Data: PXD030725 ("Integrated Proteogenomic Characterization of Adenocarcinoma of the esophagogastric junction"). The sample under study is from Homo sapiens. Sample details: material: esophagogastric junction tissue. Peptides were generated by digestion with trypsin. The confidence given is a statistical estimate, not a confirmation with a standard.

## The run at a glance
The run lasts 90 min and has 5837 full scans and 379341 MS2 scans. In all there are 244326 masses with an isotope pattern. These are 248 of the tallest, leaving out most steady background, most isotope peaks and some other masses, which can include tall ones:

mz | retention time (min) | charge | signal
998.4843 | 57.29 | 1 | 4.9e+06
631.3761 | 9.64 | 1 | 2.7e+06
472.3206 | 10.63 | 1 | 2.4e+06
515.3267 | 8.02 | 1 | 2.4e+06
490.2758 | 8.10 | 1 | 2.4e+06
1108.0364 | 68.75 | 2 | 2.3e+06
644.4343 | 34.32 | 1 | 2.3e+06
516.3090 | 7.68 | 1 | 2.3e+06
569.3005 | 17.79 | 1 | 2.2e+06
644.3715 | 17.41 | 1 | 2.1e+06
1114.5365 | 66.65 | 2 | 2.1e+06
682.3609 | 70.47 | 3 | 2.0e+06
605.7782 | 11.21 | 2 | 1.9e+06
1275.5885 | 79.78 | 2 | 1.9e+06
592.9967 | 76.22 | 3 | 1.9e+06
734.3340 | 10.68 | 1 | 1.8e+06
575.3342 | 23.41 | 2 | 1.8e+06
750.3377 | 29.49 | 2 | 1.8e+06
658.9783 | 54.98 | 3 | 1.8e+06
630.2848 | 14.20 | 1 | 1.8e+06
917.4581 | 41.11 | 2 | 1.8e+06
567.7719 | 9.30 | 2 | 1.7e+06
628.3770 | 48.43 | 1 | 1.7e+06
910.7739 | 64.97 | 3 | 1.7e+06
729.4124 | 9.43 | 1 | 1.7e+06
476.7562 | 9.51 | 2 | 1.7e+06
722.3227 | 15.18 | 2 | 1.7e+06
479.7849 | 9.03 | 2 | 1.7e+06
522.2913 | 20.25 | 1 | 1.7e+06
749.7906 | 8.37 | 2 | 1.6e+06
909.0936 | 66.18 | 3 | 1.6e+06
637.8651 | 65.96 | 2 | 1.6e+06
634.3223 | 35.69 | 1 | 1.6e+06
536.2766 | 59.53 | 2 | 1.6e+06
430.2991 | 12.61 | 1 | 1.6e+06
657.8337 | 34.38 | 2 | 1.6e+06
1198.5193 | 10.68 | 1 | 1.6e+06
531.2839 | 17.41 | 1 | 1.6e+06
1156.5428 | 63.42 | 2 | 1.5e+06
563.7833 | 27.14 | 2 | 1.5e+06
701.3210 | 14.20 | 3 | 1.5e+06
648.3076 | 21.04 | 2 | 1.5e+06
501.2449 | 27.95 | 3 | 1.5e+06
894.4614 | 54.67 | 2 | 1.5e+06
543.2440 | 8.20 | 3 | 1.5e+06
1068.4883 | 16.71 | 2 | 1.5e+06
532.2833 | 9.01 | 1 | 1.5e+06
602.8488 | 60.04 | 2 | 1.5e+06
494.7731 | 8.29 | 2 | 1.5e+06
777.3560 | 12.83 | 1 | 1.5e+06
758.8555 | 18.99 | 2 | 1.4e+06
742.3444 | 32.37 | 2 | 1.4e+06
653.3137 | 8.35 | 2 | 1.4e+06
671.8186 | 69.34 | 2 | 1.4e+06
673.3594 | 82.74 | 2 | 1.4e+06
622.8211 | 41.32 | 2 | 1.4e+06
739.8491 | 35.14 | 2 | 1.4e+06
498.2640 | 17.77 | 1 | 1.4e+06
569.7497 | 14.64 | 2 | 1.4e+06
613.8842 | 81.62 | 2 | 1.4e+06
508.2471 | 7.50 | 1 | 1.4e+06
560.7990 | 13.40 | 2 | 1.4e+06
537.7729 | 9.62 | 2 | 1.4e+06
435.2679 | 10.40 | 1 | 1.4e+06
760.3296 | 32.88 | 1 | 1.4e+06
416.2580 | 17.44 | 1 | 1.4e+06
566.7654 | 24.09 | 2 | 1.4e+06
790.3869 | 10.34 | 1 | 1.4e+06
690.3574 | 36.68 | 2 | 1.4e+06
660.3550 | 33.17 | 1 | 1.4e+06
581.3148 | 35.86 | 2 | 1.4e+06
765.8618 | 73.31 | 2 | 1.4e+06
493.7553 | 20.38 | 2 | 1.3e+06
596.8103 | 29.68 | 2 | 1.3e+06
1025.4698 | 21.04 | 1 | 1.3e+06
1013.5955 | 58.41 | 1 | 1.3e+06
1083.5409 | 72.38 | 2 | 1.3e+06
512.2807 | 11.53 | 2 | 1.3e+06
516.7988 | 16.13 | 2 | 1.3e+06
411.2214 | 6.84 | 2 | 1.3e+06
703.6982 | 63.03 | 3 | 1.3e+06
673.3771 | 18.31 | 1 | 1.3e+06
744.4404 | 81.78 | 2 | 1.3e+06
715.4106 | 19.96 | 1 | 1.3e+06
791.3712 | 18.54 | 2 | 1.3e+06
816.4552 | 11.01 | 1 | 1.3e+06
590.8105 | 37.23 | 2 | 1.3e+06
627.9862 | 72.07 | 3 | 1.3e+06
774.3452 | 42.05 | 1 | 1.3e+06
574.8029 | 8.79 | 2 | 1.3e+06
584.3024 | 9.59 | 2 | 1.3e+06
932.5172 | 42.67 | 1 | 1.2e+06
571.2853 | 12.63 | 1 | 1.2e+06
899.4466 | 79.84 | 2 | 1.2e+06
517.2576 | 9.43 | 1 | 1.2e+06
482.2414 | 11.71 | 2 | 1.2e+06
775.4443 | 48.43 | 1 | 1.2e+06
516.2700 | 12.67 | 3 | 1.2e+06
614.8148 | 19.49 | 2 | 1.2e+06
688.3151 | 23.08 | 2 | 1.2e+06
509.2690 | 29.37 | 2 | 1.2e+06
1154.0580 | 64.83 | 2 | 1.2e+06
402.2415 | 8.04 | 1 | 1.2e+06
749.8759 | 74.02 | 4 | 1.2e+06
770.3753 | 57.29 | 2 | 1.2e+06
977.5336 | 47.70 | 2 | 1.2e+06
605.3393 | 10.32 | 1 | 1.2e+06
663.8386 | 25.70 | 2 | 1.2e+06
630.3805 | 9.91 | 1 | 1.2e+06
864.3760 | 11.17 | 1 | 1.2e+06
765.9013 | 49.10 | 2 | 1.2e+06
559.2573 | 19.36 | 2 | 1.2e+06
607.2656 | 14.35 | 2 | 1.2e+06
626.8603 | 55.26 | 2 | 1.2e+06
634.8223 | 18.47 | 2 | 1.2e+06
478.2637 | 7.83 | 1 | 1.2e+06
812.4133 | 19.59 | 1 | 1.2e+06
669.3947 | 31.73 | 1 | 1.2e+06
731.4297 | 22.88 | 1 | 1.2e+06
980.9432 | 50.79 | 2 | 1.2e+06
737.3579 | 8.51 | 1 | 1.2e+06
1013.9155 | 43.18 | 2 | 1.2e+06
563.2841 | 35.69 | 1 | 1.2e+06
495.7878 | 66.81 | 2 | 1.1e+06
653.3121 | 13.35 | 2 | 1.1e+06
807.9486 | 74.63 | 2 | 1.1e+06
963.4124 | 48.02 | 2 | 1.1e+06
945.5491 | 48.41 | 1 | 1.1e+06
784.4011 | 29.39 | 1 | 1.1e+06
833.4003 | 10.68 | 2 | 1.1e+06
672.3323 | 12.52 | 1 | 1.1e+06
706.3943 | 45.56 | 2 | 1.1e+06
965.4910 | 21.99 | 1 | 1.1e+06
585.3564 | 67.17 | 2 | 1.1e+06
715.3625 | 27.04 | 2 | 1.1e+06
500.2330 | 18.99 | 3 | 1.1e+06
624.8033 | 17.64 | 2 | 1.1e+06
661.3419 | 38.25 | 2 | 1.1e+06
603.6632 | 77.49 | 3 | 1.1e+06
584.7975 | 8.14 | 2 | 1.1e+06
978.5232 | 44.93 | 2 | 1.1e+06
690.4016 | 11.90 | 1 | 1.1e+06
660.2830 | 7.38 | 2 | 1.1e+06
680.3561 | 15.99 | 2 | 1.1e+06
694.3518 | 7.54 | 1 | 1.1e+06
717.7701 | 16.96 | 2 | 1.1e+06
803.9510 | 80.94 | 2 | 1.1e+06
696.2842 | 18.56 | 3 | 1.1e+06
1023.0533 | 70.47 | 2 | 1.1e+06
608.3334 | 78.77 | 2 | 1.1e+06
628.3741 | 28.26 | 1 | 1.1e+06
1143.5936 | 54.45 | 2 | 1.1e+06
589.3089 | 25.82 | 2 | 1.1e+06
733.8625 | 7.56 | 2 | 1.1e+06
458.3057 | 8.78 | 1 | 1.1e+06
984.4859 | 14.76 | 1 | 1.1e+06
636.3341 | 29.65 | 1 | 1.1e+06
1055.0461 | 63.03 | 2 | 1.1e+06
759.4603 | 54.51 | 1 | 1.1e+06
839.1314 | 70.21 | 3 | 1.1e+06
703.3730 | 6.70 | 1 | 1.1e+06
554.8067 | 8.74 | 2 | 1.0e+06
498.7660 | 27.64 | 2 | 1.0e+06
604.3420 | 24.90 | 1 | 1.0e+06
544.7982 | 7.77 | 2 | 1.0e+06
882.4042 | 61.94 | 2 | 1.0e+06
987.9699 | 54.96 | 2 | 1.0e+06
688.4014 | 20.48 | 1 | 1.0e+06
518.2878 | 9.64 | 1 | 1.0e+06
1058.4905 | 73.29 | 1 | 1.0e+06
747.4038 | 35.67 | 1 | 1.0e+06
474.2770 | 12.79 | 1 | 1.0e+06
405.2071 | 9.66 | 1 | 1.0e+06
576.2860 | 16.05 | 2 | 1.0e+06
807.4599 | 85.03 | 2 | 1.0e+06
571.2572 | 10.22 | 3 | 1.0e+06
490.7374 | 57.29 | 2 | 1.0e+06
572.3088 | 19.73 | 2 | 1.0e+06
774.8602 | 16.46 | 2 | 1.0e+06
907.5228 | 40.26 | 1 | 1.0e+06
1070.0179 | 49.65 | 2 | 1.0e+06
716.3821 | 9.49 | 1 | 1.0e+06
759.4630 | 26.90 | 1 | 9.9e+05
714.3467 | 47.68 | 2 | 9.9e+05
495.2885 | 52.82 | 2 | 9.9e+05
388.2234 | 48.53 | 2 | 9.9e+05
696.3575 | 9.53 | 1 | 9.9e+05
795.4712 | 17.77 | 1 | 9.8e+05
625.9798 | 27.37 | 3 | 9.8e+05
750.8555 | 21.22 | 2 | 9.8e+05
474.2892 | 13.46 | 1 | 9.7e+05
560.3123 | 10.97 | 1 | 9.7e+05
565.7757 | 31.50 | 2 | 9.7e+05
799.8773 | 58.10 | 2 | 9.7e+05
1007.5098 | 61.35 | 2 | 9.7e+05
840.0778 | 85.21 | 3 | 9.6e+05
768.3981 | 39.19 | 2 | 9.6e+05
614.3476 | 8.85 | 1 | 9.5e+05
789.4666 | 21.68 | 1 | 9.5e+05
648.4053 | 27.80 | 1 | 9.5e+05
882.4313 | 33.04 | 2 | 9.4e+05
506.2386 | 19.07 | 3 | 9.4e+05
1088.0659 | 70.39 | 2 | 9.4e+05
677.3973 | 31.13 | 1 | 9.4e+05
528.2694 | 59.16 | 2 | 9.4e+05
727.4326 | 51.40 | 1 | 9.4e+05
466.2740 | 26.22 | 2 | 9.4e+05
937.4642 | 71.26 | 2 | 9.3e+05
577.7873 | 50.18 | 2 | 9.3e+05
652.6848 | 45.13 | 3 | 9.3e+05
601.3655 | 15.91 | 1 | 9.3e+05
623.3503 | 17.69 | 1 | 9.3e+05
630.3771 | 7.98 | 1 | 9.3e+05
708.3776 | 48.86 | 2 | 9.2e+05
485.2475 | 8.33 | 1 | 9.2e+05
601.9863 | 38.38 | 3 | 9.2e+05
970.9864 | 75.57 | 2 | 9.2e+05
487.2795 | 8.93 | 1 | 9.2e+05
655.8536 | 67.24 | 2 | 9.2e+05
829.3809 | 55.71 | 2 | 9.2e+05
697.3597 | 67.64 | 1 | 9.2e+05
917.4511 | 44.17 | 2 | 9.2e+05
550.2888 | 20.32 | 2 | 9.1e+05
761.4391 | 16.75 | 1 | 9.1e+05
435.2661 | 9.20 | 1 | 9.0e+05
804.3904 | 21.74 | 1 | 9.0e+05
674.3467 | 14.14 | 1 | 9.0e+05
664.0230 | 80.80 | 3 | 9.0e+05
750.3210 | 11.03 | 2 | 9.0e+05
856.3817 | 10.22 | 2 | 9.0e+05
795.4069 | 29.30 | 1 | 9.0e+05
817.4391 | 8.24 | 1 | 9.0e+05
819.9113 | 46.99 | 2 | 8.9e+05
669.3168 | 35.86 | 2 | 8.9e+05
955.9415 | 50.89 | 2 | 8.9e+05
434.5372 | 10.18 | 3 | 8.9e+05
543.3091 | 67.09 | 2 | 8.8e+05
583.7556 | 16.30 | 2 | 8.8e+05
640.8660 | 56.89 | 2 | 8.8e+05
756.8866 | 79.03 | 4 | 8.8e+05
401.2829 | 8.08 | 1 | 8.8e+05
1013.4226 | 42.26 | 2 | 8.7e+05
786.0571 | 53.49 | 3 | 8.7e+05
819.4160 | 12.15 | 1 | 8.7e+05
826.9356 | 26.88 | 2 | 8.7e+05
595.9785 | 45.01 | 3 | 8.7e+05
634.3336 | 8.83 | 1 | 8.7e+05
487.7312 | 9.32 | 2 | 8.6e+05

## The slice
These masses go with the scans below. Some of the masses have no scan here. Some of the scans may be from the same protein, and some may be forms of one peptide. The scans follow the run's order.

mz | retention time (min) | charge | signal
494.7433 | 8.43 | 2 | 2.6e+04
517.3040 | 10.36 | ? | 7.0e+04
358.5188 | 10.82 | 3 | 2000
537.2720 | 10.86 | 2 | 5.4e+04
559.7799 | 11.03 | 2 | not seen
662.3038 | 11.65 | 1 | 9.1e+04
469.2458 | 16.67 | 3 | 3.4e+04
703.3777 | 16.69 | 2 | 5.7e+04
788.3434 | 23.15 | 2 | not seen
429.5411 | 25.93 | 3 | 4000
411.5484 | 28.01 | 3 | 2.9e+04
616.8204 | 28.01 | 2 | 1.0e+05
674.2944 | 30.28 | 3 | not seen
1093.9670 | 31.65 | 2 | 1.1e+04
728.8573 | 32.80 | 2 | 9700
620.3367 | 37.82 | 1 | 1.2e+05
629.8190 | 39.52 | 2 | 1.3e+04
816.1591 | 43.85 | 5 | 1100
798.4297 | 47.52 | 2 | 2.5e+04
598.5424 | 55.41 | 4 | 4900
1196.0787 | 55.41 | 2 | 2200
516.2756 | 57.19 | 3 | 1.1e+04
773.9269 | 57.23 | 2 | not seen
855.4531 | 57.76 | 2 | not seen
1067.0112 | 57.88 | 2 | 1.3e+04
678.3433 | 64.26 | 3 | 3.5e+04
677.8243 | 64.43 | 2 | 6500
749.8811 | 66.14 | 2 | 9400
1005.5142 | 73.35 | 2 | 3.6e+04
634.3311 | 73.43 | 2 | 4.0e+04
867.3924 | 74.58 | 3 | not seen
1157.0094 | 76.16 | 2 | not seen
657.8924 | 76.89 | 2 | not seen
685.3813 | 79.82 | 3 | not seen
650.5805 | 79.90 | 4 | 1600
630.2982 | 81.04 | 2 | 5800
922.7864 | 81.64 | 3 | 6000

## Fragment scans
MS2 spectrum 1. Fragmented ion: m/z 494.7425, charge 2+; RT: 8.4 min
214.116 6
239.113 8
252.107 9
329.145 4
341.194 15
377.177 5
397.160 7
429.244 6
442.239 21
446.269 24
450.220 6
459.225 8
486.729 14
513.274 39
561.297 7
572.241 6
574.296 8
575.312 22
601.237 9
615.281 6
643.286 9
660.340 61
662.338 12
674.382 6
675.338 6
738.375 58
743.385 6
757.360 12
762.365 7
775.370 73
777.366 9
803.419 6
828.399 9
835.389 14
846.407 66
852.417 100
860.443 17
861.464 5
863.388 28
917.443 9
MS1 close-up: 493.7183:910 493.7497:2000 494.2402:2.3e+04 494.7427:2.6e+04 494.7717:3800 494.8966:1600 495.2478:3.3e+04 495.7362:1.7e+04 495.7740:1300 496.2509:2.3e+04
Hits:
#1 AAADFATHGK, secure, 99%
From: [F-actin]-monooxygenase MICAL1 (MICAL1, Q8TDZ2)
Explained peaks: b3 214.12 | int TH 239.11 | b4 329.15 | y3 341.19 | y4 442.24 | y9-H2O²⁺ 450.22 | y9²⁺ 459.23 | y5 513.27 | y6 660.34 | y7-H2O 757.36 | y7 775.37 | y8-H2O 828.40 | y8 846.41 | y9 917.44
Probable second peptide in the scan: KGEITGEVR, charge 2, m/z 494.77; its peaks: y5 561.30 | y6 674.38 | y7 803.42 | y8 860.44

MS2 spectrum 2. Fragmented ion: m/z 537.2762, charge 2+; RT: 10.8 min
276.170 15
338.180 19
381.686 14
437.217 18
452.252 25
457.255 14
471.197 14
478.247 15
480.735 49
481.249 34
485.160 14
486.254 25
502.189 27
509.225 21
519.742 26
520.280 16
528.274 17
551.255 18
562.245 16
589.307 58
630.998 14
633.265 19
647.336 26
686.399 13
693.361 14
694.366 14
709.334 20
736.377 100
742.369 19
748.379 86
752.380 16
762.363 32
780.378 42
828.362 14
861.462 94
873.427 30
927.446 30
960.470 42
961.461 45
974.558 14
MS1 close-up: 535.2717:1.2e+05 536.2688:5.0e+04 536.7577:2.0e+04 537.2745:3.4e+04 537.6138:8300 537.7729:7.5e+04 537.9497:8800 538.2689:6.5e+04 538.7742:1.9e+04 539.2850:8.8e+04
Hits:
#1 LSHFHSAFK, secure, 99%
From: [F-actin]-monooxygenase MICAL1 (MICAL1, Q8TDZ2)
Explained peaks: y2-H2O 276.17 | b3 338.18 | b7-H2O²⁺ 381.69 | y7²⁺ 437.22 | y4 452.25 | y8²⁺ 480.74 | int SHFH 509.23 | precursor-H2O²⁺ 528.27 | y5 589.31 | b6 709.33 | y6 736.38 | a7 752.38 | b7-H2O 762.36 | b7 780.38 | y7 873.43 | b8 927.45 | y8 960.47

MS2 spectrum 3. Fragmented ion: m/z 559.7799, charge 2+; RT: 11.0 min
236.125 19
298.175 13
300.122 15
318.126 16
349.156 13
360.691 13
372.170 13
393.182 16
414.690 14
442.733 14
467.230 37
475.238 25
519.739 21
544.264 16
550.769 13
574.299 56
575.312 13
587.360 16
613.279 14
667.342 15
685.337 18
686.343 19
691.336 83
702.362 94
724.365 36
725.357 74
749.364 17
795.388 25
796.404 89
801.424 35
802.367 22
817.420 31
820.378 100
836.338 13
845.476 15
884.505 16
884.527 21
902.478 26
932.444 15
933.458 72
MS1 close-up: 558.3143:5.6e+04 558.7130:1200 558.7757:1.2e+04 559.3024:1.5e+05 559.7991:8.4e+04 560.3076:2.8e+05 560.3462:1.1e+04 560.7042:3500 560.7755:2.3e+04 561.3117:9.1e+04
Hits:
#1 ESTVQVHYR, secure, 99%
From: T-cell surface glycoprotein CD3 delta chain (CD3D, P04234)
Explained peaks: b3-H2O 300.12 | b3 318.13 | y7-H2O²⁺ 442.73 | y3 475.24 | precursor-H2O²⁺ 550.77 | y4 574.30 | y5-NH3 685.34 | y5 702.36 | y6 801.42 | y7 902.48

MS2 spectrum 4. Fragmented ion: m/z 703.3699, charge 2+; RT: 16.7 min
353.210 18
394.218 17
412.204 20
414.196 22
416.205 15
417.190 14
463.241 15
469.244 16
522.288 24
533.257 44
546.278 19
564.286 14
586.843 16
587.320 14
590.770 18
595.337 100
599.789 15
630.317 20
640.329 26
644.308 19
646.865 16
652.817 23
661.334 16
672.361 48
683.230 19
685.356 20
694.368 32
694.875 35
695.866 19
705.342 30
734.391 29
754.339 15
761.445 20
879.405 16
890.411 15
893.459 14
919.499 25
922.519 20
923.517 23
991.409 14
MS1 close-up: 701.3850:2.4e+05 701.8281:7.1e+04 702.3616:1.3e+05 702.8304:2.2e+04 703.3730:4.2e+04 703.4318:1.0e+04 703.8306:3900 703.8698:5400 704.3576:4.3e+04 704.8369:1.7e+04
Hits:
#1 DTPGLHIGKPENK, probable, 90%
From: Short/branched chain specific acyl-CoA dehydrogenase, mitochondrial (ACADSB, P45954)
Explained peaks: y4-H2O 469.24 | b11-H2O²⁺ 564.29 | y11²⁺ 595.34 | b12²⁺ 630.32 | y6 672.36 | precursor-H2O²⁺ 694.37 | precursor-NH3²⁺ 694.88 | b7 734.39 | b9 919.50 | y8 922.52

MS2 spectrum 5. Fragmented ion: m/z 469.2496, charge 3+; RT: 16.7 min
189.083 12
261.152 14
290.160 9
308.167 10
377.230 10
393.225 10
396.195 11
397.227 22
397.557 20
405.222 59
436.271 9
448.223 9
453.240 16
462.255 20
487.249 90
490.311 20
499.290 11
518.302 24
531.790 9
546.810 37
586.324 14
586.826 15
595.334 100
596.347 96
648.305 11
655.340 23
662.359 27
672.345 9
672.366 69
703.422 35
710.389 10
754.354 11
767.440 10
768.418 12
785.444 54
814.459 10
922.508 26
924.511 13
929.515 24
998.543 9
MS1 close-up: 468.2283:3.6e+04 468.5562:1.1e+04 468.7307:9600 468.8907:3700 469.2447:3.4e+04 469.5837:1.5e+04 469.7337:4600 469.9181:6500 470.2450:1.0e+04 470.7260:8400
Same neutral mass as scan 4, at another charge and at about the same time. Shared peaks include scan 4's y6, y8 and y11²⁺.
Hits:
#1 DTPGLHIGKPENK, secure, 99%
From: Short/branched chain specific acyl-CoA dehydrogenase, mitochondrial (ACADSB, P45954)
Explained peaks: y2 261.15 | y7²⁺ 393.23 | y11³⁺ 397.23 | int PGLH 405.22 | y8-NH3²⁺ 453.24 | y4 487.25 | y9²⁺ 518.30 | y10²⁺ 546.81 | y11-H2O²⁺ 586.32 | y11-NH3²⁺ 586.83 | y11²⁺ 595.33 | y6-NH3 655.34 | y6 672.37 | y7-H2O 767.44 | y7-NH3 768.42 | y7 785.44 | y8 922.51 | b10-H2O 998.54

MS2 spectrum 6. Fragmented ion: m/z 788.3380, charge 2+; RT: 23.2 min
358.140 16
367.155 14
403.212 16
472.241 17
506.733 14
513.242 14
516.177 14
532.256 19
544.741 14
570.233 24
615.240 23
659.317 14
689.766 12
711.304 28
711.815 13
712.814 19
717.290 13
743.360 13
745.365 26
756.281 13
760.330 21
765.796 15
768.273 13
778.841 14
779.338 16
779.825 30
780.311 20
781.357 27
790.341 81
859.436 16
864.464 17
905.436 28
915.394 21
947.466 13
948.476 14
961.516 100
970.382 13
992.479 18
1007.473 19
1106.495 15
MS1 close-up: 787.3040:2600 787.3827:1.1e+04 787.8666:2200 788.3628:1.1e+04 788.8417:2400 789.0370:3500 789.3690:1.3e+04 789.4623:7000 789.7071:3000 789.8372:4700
Hits:
#1 GPPDSDFDGGVYHGR, probable, 90%
From: Ubiquitin-conjugating enzyme E2 J1 (UBE2J1, Q9Y385)
Explained peaks: b4 367.16 | y4 532.26 | y13²⁺ 711.30 | y7 745.37 | precursor-H2O²⁺ 779.34 | precursor-NH3²⁺ 779.83 | y9 1007.47

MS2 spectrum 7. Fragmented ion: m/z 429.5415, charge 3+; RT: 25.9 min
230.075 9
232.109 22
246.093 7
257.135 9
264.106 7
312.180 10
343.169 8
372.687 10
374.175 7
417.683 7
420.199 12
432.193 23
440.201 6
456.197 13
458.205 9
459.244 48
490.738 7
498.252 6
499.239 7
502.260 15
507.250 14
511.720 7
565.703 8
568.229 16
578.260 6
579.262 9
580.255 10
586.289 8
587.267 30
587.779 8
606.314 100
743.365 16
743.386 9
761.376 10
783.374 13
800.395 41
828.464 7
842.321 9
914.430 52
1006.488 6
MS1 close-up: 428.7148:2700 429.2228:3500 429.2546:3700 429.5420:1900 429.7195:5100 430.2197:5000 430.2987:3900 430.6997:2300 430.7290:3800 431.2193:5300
Hits:
#1 LC[Carbamidomethyl]VNGHFFHR, secure, 99%
From: [F-actin]-monooxygenase MICAL1 (MICAL1, Q8TDZ2)
Explained peaks: y2 312.18 | int NGHF 456.20 | y3 459.24 | y8²⁺ 507.25 | y9²⁺ 587.27 | y4 606.31 | y5 743.37 | y6-NH3 783.37 | y6 800.40 | y7 914.43

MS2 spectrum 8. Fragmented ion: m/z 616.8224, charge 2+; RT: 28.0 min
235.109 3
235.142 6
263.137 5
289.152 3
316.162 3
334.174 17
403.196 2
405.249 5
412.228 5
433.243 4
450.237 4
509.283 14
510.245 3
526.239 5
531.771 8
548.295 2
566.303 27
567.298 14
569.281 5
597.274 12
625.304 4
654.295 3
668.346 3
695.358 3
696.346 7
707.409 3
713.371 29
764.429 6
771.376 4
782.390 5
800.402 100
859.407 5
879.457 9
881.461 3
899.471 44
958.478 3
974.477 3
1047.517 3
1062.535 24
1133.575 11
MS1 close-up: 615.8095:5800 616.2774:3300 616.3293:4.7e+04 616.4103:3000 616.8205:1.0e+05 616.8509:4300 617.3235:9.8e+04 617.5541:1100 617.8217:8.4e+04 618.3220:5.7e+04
Hits:
#1 VAYVSFGPHAGK, secure, 99%
From: Large ribosomal subunit protein eL14 (RPL14, P50914)
Explained peaks: int AY 235.11 | int YV-CO 235.14 | int YV 263.14 | b3-H2O 316.16 | b3 334.17 | a4 405.25 | y4 412.23 | b4 433.24 | y9²⁺ 450.24 | y5 509.28 | y10²⁺ 531.77 | y6 566.30 | y7-NH3 696.35 | y7 713.37 | y8-H2O 782.39 | y8 800.40 | y9-H2O 881.46 | y9 899.47 | b9 958.48 | y10 1062.54 | y11 1133.58

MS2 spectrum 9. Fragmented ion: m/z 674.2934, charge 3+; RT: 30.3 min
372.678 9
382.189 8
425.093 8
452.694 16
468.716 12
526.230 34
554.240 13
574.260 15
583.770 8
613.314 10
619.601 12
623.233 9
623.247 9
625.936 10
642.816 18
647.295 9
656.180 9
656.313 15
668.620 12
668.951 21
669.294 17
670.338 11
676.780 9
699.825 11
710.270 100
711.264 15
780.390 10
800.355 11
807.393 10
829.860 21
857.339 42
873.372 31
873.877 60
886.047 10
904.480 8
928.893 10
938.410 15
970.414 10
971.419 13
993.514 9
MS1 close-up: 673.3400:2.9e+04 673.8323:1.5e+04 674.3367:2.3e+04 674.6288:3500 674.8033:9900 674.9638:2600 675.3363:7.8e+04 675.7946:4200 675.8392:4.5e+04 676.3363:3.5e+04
Hits:
#1 FQSHLGHEDLFSC[Carbamidomethyl]C[Carbamidomethyl]QR, secure, 99%
From: Major facilitator superfamily domain-containing protein 4A (MFSD4A, Q8N468)
Explained peaks: b8²⁺ 468.72 | b9²⁺ 526.23 | b10-NH3²⁺ 574.26 | b5 613.31 | y4 623.23 | b11-H2O²⁺ 647.30 | b11²⁺ 656.31 | precursor-NH3³⁺ 668.62 | precursor-NH3³⁺+i 668.95 | b6 670.34 | b12²⁺ 699.83 | y5 710.27 | b7 807.39 | y13²⁺ 829.86 | y6 857.34 | y14²⁺ 873.37 | y14²⁺+i 873.88 | y15-NH3²⁺ 928.89 | y7 970.41

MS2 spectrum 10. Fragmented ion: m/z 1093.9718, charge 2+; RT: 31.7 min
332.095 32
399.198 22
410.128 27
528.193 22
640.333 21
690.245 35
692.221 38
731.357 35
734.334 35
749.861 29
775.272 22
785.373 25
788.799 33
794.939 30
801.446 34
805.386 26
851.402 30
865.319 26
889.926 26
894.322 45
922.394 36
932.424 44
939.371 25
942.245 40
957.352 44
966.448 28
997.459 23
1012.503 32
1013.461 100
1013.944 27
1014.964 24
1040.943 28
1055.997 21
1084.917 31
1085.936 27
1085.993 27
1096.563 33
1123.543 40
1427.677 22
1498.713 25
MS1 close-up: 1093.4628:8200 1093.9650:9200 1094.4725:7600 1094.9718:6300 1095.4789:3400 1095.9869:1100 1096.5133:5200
Hits: no confident match

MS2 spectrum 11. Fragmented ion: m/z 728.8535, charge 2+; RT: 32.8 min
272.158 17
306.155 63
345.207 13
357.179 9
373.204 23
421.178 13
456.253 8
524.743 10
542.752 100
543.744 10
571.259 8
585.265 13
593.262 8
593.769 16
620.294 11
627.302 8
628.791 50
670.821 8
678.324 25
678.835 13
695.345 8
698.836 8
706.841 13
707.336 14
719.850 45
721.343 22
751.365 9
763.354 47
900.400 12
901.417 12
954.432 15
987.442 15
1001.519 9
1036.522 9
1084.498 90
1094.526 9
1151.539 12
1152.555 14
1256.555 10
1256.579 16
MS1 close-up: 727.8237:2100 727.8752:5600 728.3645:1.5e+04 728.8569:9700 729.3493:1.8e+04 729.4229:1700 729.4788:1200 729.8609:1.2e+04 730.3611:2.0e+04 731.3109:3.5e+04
Hits:
#1 TVATPSHGVWDMR, secure, 99%
From: Protein argonaute-3 (AGO3, Q9H9G7)
Explained peaks: b3 272.16 | y2 306.16 | b4 373.20 | y3 421.18 | y9²⁺ 542.75 | y10²⁺ 593.26 | y11²⁺ 628.79 | y12²⁺ 678.32 | precursor-H2O²⁺ 719.85 | b8 751.37 | y6 763.35 | y7 900.40 | y8 987.44 | b10 1036.52 | y9 1084.50 | b11 1151.54 | y11 1256.58

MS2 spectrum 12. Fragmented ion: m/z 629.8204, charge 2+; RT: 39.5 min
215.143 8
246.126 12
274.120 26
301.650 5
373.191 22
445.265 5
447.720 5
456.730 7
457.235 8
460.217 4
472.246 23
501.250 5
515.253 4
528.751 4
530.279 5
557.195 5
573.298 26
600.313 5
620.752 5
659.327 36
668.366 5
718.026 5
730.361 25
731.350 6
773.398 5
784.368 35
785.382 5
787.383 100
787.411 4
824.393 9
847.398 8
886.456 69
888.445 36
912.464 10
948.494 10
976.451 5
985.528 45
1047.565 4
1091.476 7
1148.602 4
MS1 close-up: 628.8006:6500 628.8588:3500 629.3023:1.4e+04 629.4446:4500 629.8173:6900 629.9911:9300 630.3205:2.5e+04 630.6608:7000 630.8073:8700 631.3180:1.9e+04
Hits:
#1 C[Carbamidomethyl]LVVGAGPC[Carbamidomethyl]GLR, probable, 90%
From: [F-actin]-monooxygenase MICAL1 (MICAL1, Q8TDZ2)
Explained peaks: a2 246.13 | b2 274.12 | b3 373.19 | b6 600.31 | y6 659.33 | y7 730.36 | y8 787.38 | y9 886.46 | y10 985.53

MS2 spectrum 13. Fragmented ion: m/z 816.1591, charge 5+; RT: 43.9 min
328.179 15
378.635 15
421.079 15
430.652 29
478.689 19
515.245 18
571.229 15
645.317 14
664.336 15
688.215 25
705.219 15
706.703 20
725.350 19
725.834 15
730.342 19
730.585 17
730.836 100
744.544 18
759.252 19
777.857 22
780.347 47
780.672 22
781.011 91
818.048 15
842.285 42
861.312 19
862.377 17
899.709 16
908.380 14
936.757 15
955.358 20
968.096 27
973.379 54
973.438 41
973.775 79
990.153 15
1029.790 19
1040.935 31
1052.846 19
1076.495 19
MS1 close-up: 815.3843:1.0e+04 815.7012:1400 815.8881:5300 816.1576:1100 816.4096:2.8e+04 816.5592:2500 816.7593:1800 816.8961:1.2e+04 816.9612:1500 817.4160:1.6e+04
Hits:
#1 C[Carbamidomethyl]HTC[Carbamidomethyl]EATLWPGGYEQHPGDGHFYC[Carbamidomethyl]LQHLPQTDHK, uncertain, 60%
From: [F-actin]-monooxygenase MICAL1 (MICAL1, Q8TDZ2), if the peptide is right
Explained peaks: b7²⁺ 430.65 | b9-H2O²⁺ 571.23 | b5 688.22 | y6 725.35 | b6 759.25 | b7-H2O 842.29 | b8-H2O 955.36 | b8 973.38 | y25³⁺ 973.44 | y25³⁺+i 973.78

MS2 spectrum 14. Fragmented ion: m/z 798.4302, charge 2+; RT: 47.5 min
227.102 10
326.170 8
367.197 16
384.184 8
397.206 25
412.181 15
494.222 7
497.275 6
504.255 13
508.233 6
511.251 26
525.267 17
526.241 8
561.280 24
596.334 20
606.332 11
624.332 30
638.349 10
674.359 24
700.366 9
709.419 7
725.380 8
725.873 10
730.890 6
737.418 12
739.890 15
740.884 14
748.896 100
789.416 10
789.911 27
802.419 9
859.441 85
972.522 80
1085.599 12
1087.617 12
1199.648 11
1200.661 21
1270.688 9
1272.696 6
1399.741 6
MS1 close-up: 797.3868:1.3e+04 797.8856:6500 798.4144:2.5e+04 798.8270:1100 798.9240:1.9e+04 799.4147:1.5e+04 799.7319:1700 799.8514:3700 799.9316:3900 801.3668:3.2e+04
Hits:
#1 VPEANILGQIGHGYK, secure, 99%
From: Short/branched chain specific acyl-CoA dehydrogenase, mitochondrial (ACADSB, P45954)
Explained peaks: int PE 227.10 | b3 326.17 | y3 367.20 | b4 397.21 | int PEAN 412.18 | b5-NH3 494.22 | y4 504.26 | b5 511.25 | int PEANI 525.27 | y5 561.28 | b6 624.33 | int PEANIL 638.35 | y6 674.36 | y13²⁺ 700.37 | a7 709.42 | b14²⁺ 725.38 | b7 737.42 | y14-H2O²⁺ 739.89 | y14²⁺ 748.90 | precursor-H2O²⁺ 789.42 | precursor-NH3²⁺ 789.91 | y7 802.42 | y8 859.44 | y9 972.52 | y10 1085.60 | y11 1199.65 | y12 1270.69 | y13 1399.74

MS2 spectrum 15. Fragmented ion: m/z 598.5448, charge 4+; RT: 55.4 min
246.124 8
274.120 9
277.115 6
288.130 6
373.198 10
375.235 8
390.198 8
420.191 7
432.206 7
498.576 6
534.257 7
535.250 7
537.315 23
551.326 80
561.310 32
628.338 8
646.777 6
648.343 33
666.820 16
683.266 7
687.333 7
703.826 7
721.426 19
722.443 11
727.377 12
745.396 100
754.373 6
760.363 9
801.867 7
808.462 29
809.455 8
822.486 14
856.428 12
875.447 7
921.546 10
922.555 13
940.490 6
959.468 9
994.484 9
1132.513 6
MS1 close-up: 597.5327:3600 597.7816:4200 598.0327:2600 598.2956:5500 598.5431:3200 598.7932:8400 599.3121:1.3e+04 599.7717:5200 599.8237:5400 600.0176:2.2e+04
Hits:
#1 IC[Carbamidomethyl]LSISGHHPETWQPSWSIR, probable, 90%
From: Ubiquitin-conjugating enzyme E2 J1 (UBE2J1, Q9Y385)
Explained peaks: a2 246.12 | b2 274.12 | y6²⁺ 373.20 | y3 375.24 | y4 561.31 | y5 648.34 | b12²⁺ 666.82 | y6-H2O 727.38 | y6 745.40 | y7-NH3 856.43 | y16²⁺ 959.47 | y17-NH3²⁺ 994.48

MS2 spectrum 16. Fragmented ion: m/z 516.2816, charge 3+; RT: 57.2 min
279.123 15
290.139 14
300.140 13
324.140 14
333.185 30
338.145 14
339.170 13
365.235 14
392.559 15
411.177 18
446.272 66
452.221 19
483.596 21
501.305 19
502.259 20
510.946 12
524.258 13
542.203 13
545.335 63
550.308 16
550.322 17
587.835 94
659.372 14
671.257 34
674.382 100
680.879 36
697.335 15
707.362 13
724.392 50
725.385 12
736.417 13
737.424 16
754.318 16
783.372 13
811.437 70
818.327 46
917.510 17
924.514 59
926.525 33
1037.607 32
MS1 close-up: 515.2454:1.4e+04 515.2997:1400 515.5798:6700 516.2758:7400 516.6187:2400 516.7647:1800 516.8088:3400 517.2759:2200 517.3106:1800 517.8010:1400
Hits:
#1 VSWHLLHEVLTGR, secure, 99%
From: Protein argonaute-3 (AGO3, Q9H9G7)
Explained peaks: y3 333.19 | int SWH 411.18 | y4 446.27 | int SWHL 524.26 | y5 545.34 | int WHLL 550.31 | y10²⁺ 587.84 | y6 674.38 | y11²⁺ 680.88 | y12²⁺ 724.39 | b6 736.42 | y7 811.44 | y8 924.51 | y9 1037.61

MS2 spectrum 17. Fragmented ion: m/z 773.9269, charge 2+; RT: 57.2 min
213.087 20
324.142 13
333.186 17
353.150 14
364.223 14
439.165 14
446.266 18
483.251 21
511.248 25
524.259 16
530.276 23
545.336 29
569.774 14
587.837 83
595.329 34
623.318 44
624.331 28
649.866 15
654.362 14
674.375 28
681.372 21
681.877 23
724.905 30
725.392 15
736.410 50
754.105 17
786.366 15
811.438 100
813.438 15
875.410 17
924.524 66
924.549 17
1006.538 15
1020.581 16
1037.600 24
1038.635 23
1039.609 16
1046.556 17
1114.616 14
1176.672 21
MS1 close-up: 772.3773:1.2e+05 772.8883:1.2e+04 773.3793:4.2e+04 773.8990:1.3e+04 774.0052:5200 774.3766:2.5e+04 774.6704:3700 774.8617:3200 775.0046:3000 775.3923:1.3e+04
Same neutral mass as scan 16, in a different charge state and at about the same time. Recurring here: that scan's y3, y4, y5, y6, y7, y8, y9 and y10²⁺.
Hits:
#1 VSWHLLHEVLTGR, secure, 99%
From: Protein argonaute-3 (AGO3, Q9H9G7)
Explained peaks: int WH 324.14 | y3 333.19 | y4 446.27 | int SWHL 524.26 | y5 545.34 | y10²⁺ 587.84 | a5 595.33 | b5 623.32 | y6 674.38 | b6 736.41 | y7 811.44 | y8 924.52 | y9-NH3 1020.58 | y9 1037.60

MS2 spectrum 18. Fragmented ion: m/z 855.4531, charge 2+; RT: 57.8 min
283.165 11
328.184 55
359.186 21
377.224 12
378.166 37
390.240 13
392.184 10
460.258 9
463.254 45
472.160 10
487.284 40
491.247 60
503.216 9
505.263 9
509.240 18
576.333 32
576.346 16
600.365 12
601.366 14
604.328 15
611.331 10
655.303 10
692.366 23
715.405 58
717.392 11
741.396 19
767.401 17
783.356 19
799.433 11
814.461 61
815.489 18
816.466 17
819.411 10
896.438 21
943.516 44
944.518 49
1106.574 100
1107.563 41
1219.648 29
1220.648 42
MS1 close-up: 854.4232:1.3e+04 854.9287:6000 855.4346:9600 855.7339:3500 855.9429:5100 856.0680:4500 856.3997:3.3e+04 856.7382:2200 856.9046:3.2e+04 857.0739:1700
Hits:
#1 IDVYLYEVDIKPDK, secure, 99%
From: Protein argonaute-3 (AGO3, Q9H9G7)
Explained peaks: b3 328.18 | y3 359.19 | int DVY 378.17 | y8-H2O²⁺ 463.25 | y4 487.28 | b4 491.25 | int LYEV 505.26 | a5 576.33 | y5 600.37 | b5 604.33 | y6 715.41 | y12²⁺ 741.40 | b6 767.40 | y7 814.46 | b7 896.44 | y8 943.52 | y8+i 944.52 | y9 1106.57 | y10 1219.65 | y10+i 1220.65

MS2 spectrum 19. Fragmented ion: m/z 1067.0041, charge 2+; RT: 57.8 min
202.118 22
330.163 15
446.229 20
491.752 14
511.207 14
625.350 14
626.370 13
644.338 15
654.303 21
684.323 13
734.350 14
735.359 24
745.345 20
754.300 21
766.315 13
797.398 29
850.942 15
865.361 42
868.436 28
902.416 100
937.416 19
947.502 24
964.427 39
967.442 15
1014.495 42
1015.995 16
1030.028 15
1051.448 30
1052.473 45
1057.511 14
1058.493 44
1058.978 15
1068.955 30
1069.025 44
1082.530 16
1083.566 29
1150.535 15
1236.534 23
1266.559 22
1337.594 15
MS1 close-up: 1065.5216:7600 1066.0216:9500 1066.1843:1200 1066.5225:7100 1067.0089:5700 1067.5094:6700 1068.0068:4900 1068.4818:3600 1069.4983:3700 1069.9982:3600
Hits:
#1 SLEPQEIADVSVQMC[Carbamidomethyl]SPSR, secure, 99%
From: Protein ILRUN (ILRUN, Q9H6K1)
Explained peaks: b3 330.16 | y4 446.23 | int PQEIAD 654.30 | b7 797.40 | y7 865.36 | b8 868.44 | y16²⁺ 902.42 | y8 964.43 | b10 1082.53 | y10 1150.54

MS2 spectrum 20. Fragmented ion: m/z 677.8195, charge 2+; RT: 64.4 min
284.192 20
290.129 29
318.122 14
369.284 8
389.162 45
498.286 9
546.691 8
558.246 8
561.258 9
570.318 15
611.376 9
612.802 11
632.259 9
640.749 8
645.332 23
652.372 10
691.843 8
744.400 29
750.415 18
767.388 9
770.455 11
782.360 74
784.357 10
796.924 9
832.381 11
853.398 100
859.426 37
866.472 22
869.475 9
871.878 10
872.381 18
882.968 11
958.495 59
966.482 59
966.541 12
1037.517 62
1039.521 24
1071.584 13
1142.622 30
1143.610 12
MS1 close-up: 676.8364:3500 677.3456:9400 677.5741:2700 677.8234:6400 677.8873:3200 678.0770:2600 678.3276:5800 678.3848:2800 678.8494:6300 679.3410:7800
Hits:
#1 MWAIAC[Carbamidomethyl]FATQR, probable, 90%
From: Protein argonaute-3 (AGO3, Q9H9G7)
Explained peaks: a2 290.13 | b3 389.16 | y6 782.36 | y7 853.40 | y8 966.48 | y9 1037.52
Probable second peptide in the scan: LVAIVDVIDQNR, charge 2, m/z 677.88; its peaks: b6 611.38 | y5 645.33 | y6 744.40 | y7 859.43 | y8 958.50 | y9 1071.58

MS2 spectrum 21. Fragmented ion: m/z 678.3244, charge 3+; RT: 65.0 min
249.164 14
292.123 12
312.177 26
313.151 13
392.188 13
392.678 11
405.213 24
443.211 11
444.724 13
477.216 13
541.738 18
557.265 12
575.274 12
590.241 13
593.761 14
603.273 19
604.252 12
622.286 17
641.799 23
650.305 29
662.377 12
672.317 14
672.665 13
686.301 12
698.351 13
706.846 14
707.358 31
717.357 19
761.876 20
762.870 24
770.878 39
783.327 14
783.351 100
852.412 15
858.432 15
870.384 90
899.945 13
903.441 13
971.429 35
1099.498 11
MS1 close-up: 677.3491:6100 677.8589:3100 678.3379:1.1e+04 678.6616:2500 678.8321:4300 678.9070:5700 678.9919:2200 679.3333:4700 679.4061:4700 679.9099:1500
Hits:
#1 ESLYQLLSQTSPENMHR, secure, 99%
From: [F-actin]-monooxygenase MICAL1 (MICAL1, Q8TDZ2)
Explained peaks: y2 312.18 | y6²⁺ 392.19 | int LYQ 405.21 | y3 443.21 | y8-H2O²⁺ 477.22 | y9-NH3²⁺ 541.74 | y4 557.27 | y10²⁺ 593.76 | b5-H2O 603.27 | b5-NH3 604.25 | y11-NH3²⁺ 641.80 | y11²⁺ 650.31 | precursor-H2O³⁺ 672.32 | precursor-NH3³⁺ 672.67 | y5 686.30 | y12²⁺ 706.85 | y13-H2O²⁺ 761.88 | y13²⁺ 770.88 | y6 783.35 | y14²⁺ 852.41 | y7 870.38 | y15-H2O²⁺ 899.95 | y8 971.43 | y9 1099.50

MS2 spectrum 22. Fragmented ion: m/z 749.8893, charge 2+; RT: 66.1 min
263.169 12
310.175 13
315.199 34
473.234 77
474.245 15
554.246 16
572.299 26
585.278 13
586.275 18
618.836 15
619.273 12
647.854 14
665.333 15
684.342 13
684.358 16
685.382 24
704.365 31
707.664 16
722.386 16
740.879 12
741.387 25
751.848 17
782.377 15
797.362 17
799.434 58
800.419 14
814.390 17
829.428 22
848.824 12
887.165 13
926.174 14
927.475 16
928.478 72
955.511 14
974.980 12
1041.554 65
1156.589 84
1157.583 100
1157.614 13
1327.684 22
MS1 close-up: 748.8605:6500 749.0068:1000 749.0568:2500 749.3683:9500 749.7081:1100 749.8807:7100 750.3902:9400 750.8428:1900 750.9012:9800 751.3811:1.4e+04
Hits:
#1 ATGIDLENIVYYK, secure, 99%
From: [F-actin]-monooxygenase MICAL1 (MICAL1, Q8TDZ2) (or a close relative)
Explained peaks: y2 310.18 | y3 473.23 | y4 572.30 | y5 685.38 | precursor-H2O²⁺ 740.88 | precursor-NH3²⁺ 741.39 | b8-NH3 797.36 | y6 799.43 | b8 814.39 | b9 927.48 | y7 928.48 | y8 1041.55 | y9 1156.59 | y9+i 1157.58

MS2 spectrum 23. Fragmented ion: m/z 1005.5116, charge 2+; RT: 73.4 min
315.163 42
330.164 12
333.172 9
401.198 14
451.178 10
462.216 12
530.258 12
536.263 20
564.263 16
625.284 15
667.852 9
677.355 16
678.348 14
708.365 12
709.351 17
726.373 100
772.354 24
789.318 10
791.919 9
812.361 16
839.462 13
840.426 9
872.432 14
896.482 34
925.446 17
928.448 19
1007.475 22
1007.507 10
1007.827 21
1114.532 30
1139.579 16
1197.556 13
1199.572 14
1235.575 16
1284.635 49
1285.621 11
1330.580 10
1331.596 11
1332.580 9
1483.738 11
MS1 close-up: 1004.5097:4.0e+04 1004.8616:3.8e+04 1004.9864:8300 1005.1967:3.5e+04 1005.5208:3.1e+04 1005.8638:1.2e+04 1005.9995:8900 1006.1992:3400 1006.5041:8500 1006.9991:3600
Hits:
#1 HALESSFVGWGLPVQSPQA, secure, 99%
From: [F-actin]-monooxygenase MICAL1 (MICAL1, Q8TDZ2)
Explained peaks: y3 315.16 | int LES 330.16 | int ALES 401.20 | int ESSF 451.18 | y5 530.26 | b6 625.28 | y7-H2O 708.37 | y7-NH3 709.35 | y7 726.37 | b7 772.35 | y8 839.46 | y9 896.48 | b9 928.45 | b10 1114.53 | y11 1139.58 | b12 1284.64

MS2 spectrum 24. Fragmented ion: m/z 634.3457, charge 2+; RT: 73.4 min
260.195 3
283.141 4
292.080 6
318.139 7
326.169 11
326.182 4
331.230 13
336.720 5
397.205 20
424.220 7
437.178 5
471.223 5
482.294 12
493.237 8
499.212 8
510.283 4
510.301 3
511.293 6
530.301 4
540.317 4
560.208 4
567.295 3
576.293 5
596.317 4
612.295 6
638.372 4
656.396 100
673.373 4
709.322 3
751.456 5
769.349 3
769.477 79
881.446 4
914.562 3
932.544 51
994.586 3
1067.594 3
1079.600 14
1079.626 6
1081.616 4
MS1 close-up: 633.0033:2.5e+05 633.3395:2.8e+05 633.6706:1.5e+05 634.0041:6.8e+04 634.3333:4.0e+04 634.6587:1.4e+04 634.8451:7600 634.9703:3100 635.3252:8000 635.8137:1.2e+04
Hits:
#1 TSFYLPLDAIK, secure, 99%
From: Ras association domain-containing protein 5 (RASSF5, Q8WWW0)
Explained peaks: y2 260.20 | b3-H2O 318.14 | int PLD 326.17 | y3 331.23 | int PLDA 397.21 | int FYL 424.22 | a4 471.22 | b4 499.21 | y9²⁺ 540.32 | b5 612.30 | y6-H2O 638.37 | y6 656.40 | y7-H2O 751.46 | y7 769.48 | y8 932.54 | y9 1079.63

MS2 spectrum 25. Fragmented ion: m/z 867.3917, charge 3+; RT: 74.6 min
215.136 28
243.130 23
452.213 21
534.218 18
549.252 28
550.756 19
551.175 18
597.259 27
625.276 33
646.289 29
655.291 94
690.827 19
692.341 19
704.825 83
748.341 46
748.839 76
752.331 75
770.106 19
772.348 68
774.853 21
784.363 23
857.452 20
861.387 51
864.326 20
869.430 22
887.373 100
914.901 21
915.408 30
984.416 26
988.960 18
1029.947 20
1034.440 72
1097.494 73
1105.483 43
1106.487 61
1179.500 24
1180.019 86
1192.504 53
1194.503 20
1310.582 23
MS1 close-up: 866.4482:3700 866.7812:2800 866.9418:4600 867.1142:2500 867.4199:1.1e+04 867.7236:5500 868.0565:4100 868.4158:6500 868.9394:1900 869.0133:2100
Hits:
#1 LEFAQDAHGQPDVSAFDFTSMMR, probable, 90%
From: [F-actin]-monooxygenase MICAL1 (MICAL1, Q8TDZ2)
Explained peaks: a2 215.14 | b2 243.13 | b10²⁺ 549.25 | y5 625.28 | y11²⁺ 646.29 | b12²⁺ 655.29 | b13²⁺ 704.83 | b14²⁺ 748.34 | b14²⁺+i 748.84 | y13²⁺ 752.33 | y6 772.35 | b15-H2O²⁺ 774.85 | precursor-H2O³⁺ 861.39 | y7 887.37 | b17²⁺ 914.90 | b17²⁺+i 915.41 | b19-H2O²⁺ 1029.95 | y8 1034.44 | b10 1097.49 | y9 1105.48 | y21²⁺ 1179.50 | y10 1192.50

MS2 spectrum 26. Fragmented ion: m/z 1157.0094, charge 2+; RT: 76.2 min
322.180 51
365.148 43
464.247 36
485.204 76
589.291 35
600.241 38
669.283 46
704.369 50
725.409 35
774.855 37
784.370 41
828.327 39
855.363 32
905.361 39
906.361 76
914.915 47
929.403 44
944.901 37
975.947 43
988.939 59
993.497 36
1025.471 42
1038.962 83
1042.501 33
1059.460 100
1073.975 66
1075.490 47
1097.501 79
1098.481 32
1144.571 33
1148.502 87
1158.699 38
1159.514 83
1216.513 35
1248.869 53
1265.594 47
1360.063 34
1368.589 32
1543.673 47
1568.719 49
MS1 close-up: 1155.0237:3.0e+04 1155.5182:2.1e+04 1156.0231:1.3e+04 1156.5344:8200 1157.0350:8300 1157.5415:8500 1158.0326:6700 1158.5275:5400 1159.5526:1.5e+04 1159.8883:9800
Compared with scan 25, this peptide measures about 287.15 Da lighter. Shared peaks include scan 25's b10 and b17²⁺. Shifted by that mass: that scan's y6 to 485.20 (y4 here), y10 to 905.36 (y8 here).
Hits:
#1 LEFAQDAHGQPDVSAFDFTSM, probable, 85%
From: [F-actin]-monooxygenase MICAL1 (MICAL1, Q8TDZ2)
Explained peaks: y4 485.20 | b5 589.29 | y5 600.24 | b15-H2O²⁺ 774.86 | y8 905.36 | b17²⁺ 914.92 | b19²⁺ 1038.96 | b20-NH3²⁺ 1073.98 | b10 1097.50 | precursor-NH3²⁺ 1148.50 | y11 1216.51

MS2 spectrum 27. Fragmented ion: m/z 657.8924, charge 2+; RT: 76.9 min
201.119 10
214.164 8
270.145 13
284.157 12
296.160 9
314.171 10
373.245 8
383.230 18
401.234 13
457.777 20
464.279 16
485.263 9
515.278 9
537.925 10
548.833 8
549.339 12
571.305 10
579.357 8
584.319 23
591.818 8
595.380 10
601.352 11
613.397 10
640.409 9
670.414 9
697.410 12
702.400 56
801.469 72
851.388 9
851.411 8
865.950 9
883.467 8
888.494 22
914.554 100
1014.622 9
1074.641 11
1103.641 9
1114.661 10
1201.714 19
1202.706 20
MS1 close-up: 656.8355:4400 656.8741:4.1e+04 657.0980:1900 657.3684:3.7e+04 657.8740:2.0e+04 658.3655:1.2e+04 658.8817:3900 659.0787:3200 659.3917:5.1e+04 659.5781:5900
Hits:
#1 LSTVLVIEELAK, probable, 90%
From: Short/branched chain specific acyl-CoA dehydrogenase, mitochondrial (ACADSB, P45954)
Explained peaks: b3-H2O 284.16 | int ELA-H2O 296.16 | int ELA 314.17 | a4 373.25 | b4-H2O 383.23 | b4 401.23 | y8²⁺ 457.78 | y10-H2O²⁺ 548.83 | y5-H2O 571.31 | b6-H2O 595.38 | y11²⁺ 601.35 | b6 613.40 | y6 702.40 | y7 801.47 | y8 914.55 | y10 1114.66 | y11 1201.71

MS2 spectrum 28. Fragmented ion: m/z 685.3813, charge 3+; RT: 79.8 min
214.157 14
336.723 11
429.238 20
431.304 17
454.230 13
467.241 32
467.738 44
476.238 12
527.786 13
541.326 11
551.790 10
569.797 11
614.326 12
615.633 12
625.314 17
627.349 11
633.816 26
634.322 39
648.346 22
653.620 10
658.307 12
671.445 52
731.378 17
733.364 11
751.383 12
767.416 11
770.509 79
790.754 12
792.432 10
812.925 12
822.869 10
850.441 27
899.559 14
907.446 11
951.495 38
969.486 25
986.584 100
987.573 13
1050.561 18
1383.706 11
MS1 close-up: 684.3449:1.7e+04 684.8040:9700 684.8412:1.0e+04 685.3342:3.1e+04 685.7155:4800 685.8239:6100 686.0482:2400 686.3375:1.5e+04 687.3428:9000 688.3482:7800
Hits:
#1 QLHISSTTTVSEVIQGLLK, probable, 90%
From: Ras association domain-containing protein 5 (RASSF5, Q8WWW0)
Explained peaks: a2 214.16 | y5-NH3 541.33 | b11-NH3²⁺ 569.80 | b12-H2O²⁺ 633.82 | b12-NH3²⁺ 634.32 | b6-H2O 648.35 | y6 671.45 | b7 767.42 | y7 770.51 | b15²⁺ 812.93 | b8-H2O 850.44 | y8 899.56 | b9-H2O 951.50 | b9 969.49 | y9 986.58 | b10-H2O 1050.56 | b13 1383.71

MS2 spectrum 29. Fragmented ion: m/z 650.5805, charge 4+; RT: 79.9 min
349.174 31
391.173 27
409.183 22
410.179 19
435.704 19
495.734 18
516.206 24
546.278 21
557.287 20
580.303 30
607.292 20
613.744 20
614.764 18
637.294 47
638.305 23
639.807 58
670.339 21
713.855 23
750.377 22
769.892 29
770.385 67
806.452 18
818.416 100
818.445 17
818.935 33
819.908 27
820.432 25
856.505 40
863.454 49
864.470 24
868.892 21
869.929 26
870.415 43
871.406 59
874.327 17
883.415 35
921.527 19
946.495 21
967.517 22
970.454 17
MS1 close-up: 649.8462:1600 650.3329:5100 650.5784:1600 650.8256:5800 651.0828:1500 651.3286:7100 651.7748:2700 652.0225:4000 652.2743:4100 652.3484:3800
Hits:
#1 DHVGVEILTPLFGTLHPGFYGSSR, probable, 90%
From: Histo-blood group ABO system transferase (ABO, P16442)
Explained peaks: b4-H2O 391.17 | b4 409.18 | y8²⁺ 435.70 | b6 637.29 | y12²⁺ 639.81 | b7 750.38 | y14²⁺ 769.89 | y15²⁺ 818.42 | b8 863.45 | y8 870.42 | b9-H2O 946.50

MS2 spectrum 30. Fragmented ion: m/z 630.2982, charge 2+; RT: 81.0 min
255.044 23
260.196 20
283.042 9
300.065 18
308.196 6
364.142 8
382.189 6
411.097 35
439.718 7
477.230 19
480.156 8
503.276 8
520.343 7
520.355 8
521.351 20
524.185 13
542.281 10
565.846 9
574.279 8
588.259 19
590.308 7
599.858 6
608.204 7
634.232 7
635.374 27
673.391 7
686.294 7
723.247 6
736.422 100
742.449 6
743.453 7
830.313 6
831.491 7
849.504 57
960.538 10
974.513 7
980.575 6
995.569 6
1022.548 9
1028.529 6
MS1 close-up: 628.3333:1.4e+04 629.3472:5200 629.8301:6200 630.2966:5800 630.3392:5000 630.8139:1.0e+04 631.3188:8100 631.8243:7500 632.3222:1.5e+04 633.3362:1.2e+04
Hits:
#1 C[Trioxidation]MQLTDFILK, probable, 90%
From: Large ribosomal subunit protein eL14 (RPL14, P50914)
Explained peaks: a2 255.04 | y2 260.20 | b2 283.04 | b3 411.10 | int LTDF 477.23 | y4 520.36 | b4 524.19 | b5-NH3 608.20 | y5 635.37 | y6 736.42 | y7-H2O 831.49 | y7 849.50 | y8-NH3 960.54

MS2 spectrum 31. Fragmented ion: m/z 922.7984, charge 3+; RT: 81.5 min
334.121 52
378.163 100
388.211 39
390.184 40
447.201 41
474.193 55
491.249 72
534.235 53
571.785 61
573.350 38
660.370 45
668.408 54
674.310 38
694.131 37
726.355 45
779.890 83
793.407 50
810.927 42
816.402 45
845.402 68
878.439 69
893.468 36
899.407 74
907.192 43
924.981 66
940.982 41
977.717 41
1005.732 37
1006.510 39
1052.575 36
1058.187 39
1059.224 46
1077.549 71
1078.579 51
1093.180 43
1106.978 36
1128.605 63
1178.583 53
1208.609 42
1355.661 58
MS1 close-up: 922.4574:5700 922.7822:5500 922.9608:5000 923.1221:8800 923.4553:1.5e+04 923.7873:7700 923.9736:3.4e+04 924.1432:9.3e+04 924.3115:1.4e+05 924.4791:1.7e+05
Hits:
#1 M[Oxidation]WISSAEHAGLFLVMANVDPTIGYK, probable, 90%
From: Short/branched chain specific acyl-CoA dehydrogenase, mitochondrial (ACADSB, P45954)
Explained peaks: b2 334.12 | b3 447.20 | b4 534.24 | y6-H2O 660.37 | b6-H2O 674.31 | b14²⁺ 779.89 | y7 793.41 | b15²⁺ 845.40 | y9 1006.51 | y10 1077.55 | y11 1208.61

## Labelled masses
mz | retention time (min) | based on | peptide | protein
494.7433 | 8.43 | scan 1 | AAADFATHGK | MICAL1
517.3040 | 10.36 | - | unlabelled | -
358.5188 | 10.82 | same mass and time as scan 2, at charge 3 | LSHFHSAFK | MICAL1
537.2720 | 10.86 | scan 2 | LSHFHSAFK | MICAL1
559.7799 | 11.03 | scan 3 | ESTVQVHYR | CD3D
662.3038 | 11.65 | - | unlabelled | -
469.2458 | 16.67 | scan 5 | DTPGLHIGKPENK | ACADSB
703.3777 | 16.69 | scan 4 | DTPGLHIGKPENK | ACADSB
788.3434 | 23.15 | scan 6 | GPPDSDFDGGVYHGR | UBE2J1
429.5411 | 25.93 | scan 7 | LC[Carbamidomethyl]VNGHFFHR | MICAL1
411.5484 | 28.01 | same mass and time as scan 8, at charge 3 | VAYVSFGPHAGK | RPL14
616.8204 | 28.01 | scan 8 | VAYVSFGPHAGK | RPL14
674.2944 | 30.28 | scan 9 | FQSHLGHEDLFSC[Carbamidomethyl]C[Carbamidomethyl]QR | MFSD4A
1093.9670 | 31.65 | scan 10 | unlabelled | -
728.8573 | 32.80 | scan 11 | TVATPSHGVWDMR | AGO3
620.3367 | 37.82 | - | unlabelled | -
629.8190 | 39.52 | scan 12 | C[Carbamidomethyl]LVVGAGPC[Carbamidomethyl]GLR | MICAL1
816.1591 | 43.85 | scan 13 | C[Carbamidomethyl]HTC[Carbamidomethyl]EATLWPGGYEQHPGDGHFYC[Carbamidomethyl]LQHLPQTDHK (uncertain) | MICAL1, if the peptide is right
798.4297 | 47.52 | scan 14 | VPEANILGQIGHGYK | ACADSB
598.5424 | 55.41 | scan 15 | IC[Carbamidomethyl]LSISGHHPETWQPSWSIR | UBE2J1
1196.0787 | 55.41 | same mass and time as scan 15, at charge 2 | IC[Carbamidomethyl]LSISGHHPETWQPSWSIR | UBE2J1
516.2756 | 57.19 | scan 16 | VSWHLLHEVLTGR | AGO3
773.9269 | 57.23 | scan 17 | VSWHLLHEVLTGR | AGO3
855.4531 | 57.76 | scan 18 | IDVYLYEVDIKPDK | AGO3
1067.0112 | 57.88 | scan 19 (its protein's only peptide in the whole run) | SLEPQEIADVSVQMC[Carbamidomethyl]SPSR | ILRUN (rests on one peptide)
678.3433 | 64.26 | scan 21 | ESLYQLLSQTSPENMHR | MICAL1
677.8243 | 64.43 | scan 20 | MWAIAC[Carbamidomethyl]FATQR | AGO3
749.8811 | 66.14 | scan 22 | ATGIDLENIVYYK | MICAL1 (or a close relative)
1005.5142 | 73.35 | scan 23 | HALESSFVGWGLPVQSPQA | MICAL1
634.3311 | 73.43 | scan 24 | TSFYLPLDAIK | RASSF5
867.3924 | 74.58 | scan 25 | LEFAQDAHGQPDVSAFDFTSMMR | MICAL1
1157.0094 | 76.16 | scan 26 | LEFAQDAHGQPDVSAFDFTSM | MICAL1
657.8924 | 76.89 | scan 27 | LSTVLVIEELAK | ACADSB
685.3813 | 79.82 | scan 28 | QLHISSTTTVSEVIQGLLK | RASSF5
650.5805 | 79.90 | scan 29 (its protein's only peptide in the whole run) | DHVGVEILTPLFGTLHPGFYGSSR | ABO (rests on one peptide)
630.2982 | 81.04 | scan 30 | C[Trioxidation]MQLTDFILK | RPL14
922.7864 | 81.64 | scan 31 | M[Oxidation]WISSAEHAGLFLVMANVDPTIGYK | ACADSB

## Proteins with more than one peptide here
- Scans 1, 2, 7, 12, 21, 22, 23, 25 and 26: 9 peptides of [F-actin]-monooxygenase MICAL1 (MICAL1, Q8TDZ2). These scans cover residues 87-98, 276-288, 336-345, 349-371, 437-453, 604-612, 710-719 and 843-861 of its 1067 residues. 1 of the peptides could also come from a close relative. Scan 13 may belong here too.
- Scans 4, 5, 14, 27 and 31: 4 peptides of Short/branched chain specific acyl-CoA dehydrogenase, mitochondrial (ACADSB, P45954). These scans cover residues 119-130, 206-230, 240-252 and 270-284 of its 432 residues.
- Scans 6 and 15: 2 peptides of Ubiquitin-conjugating enzyme E2 J1 (UBE2J1, Q9Y385). These scans cover residues 47-61 and 90-109 of its 318 residues.
- Scans 8 and 30: 2 peptides of Large ribosomal subunit protein eL14 (RPL14, P50914). These scans cover residues 12-23 and 54-63 of its 215 residues.
- Scans 11, 16, 17, 18 and 20: 4 peptides of Protein argonaute-3 (AGO3, Q9H9G7). These scans cover residues 44-57, 131-143, 427-439 and 451-461 of its 860 residues.
- Scans 24 and 28: 2 peptides of Ras association domain-containing protein 5 (RASSF5, Q8WWW0). These scans cover residues 278-307 of its 418 residues.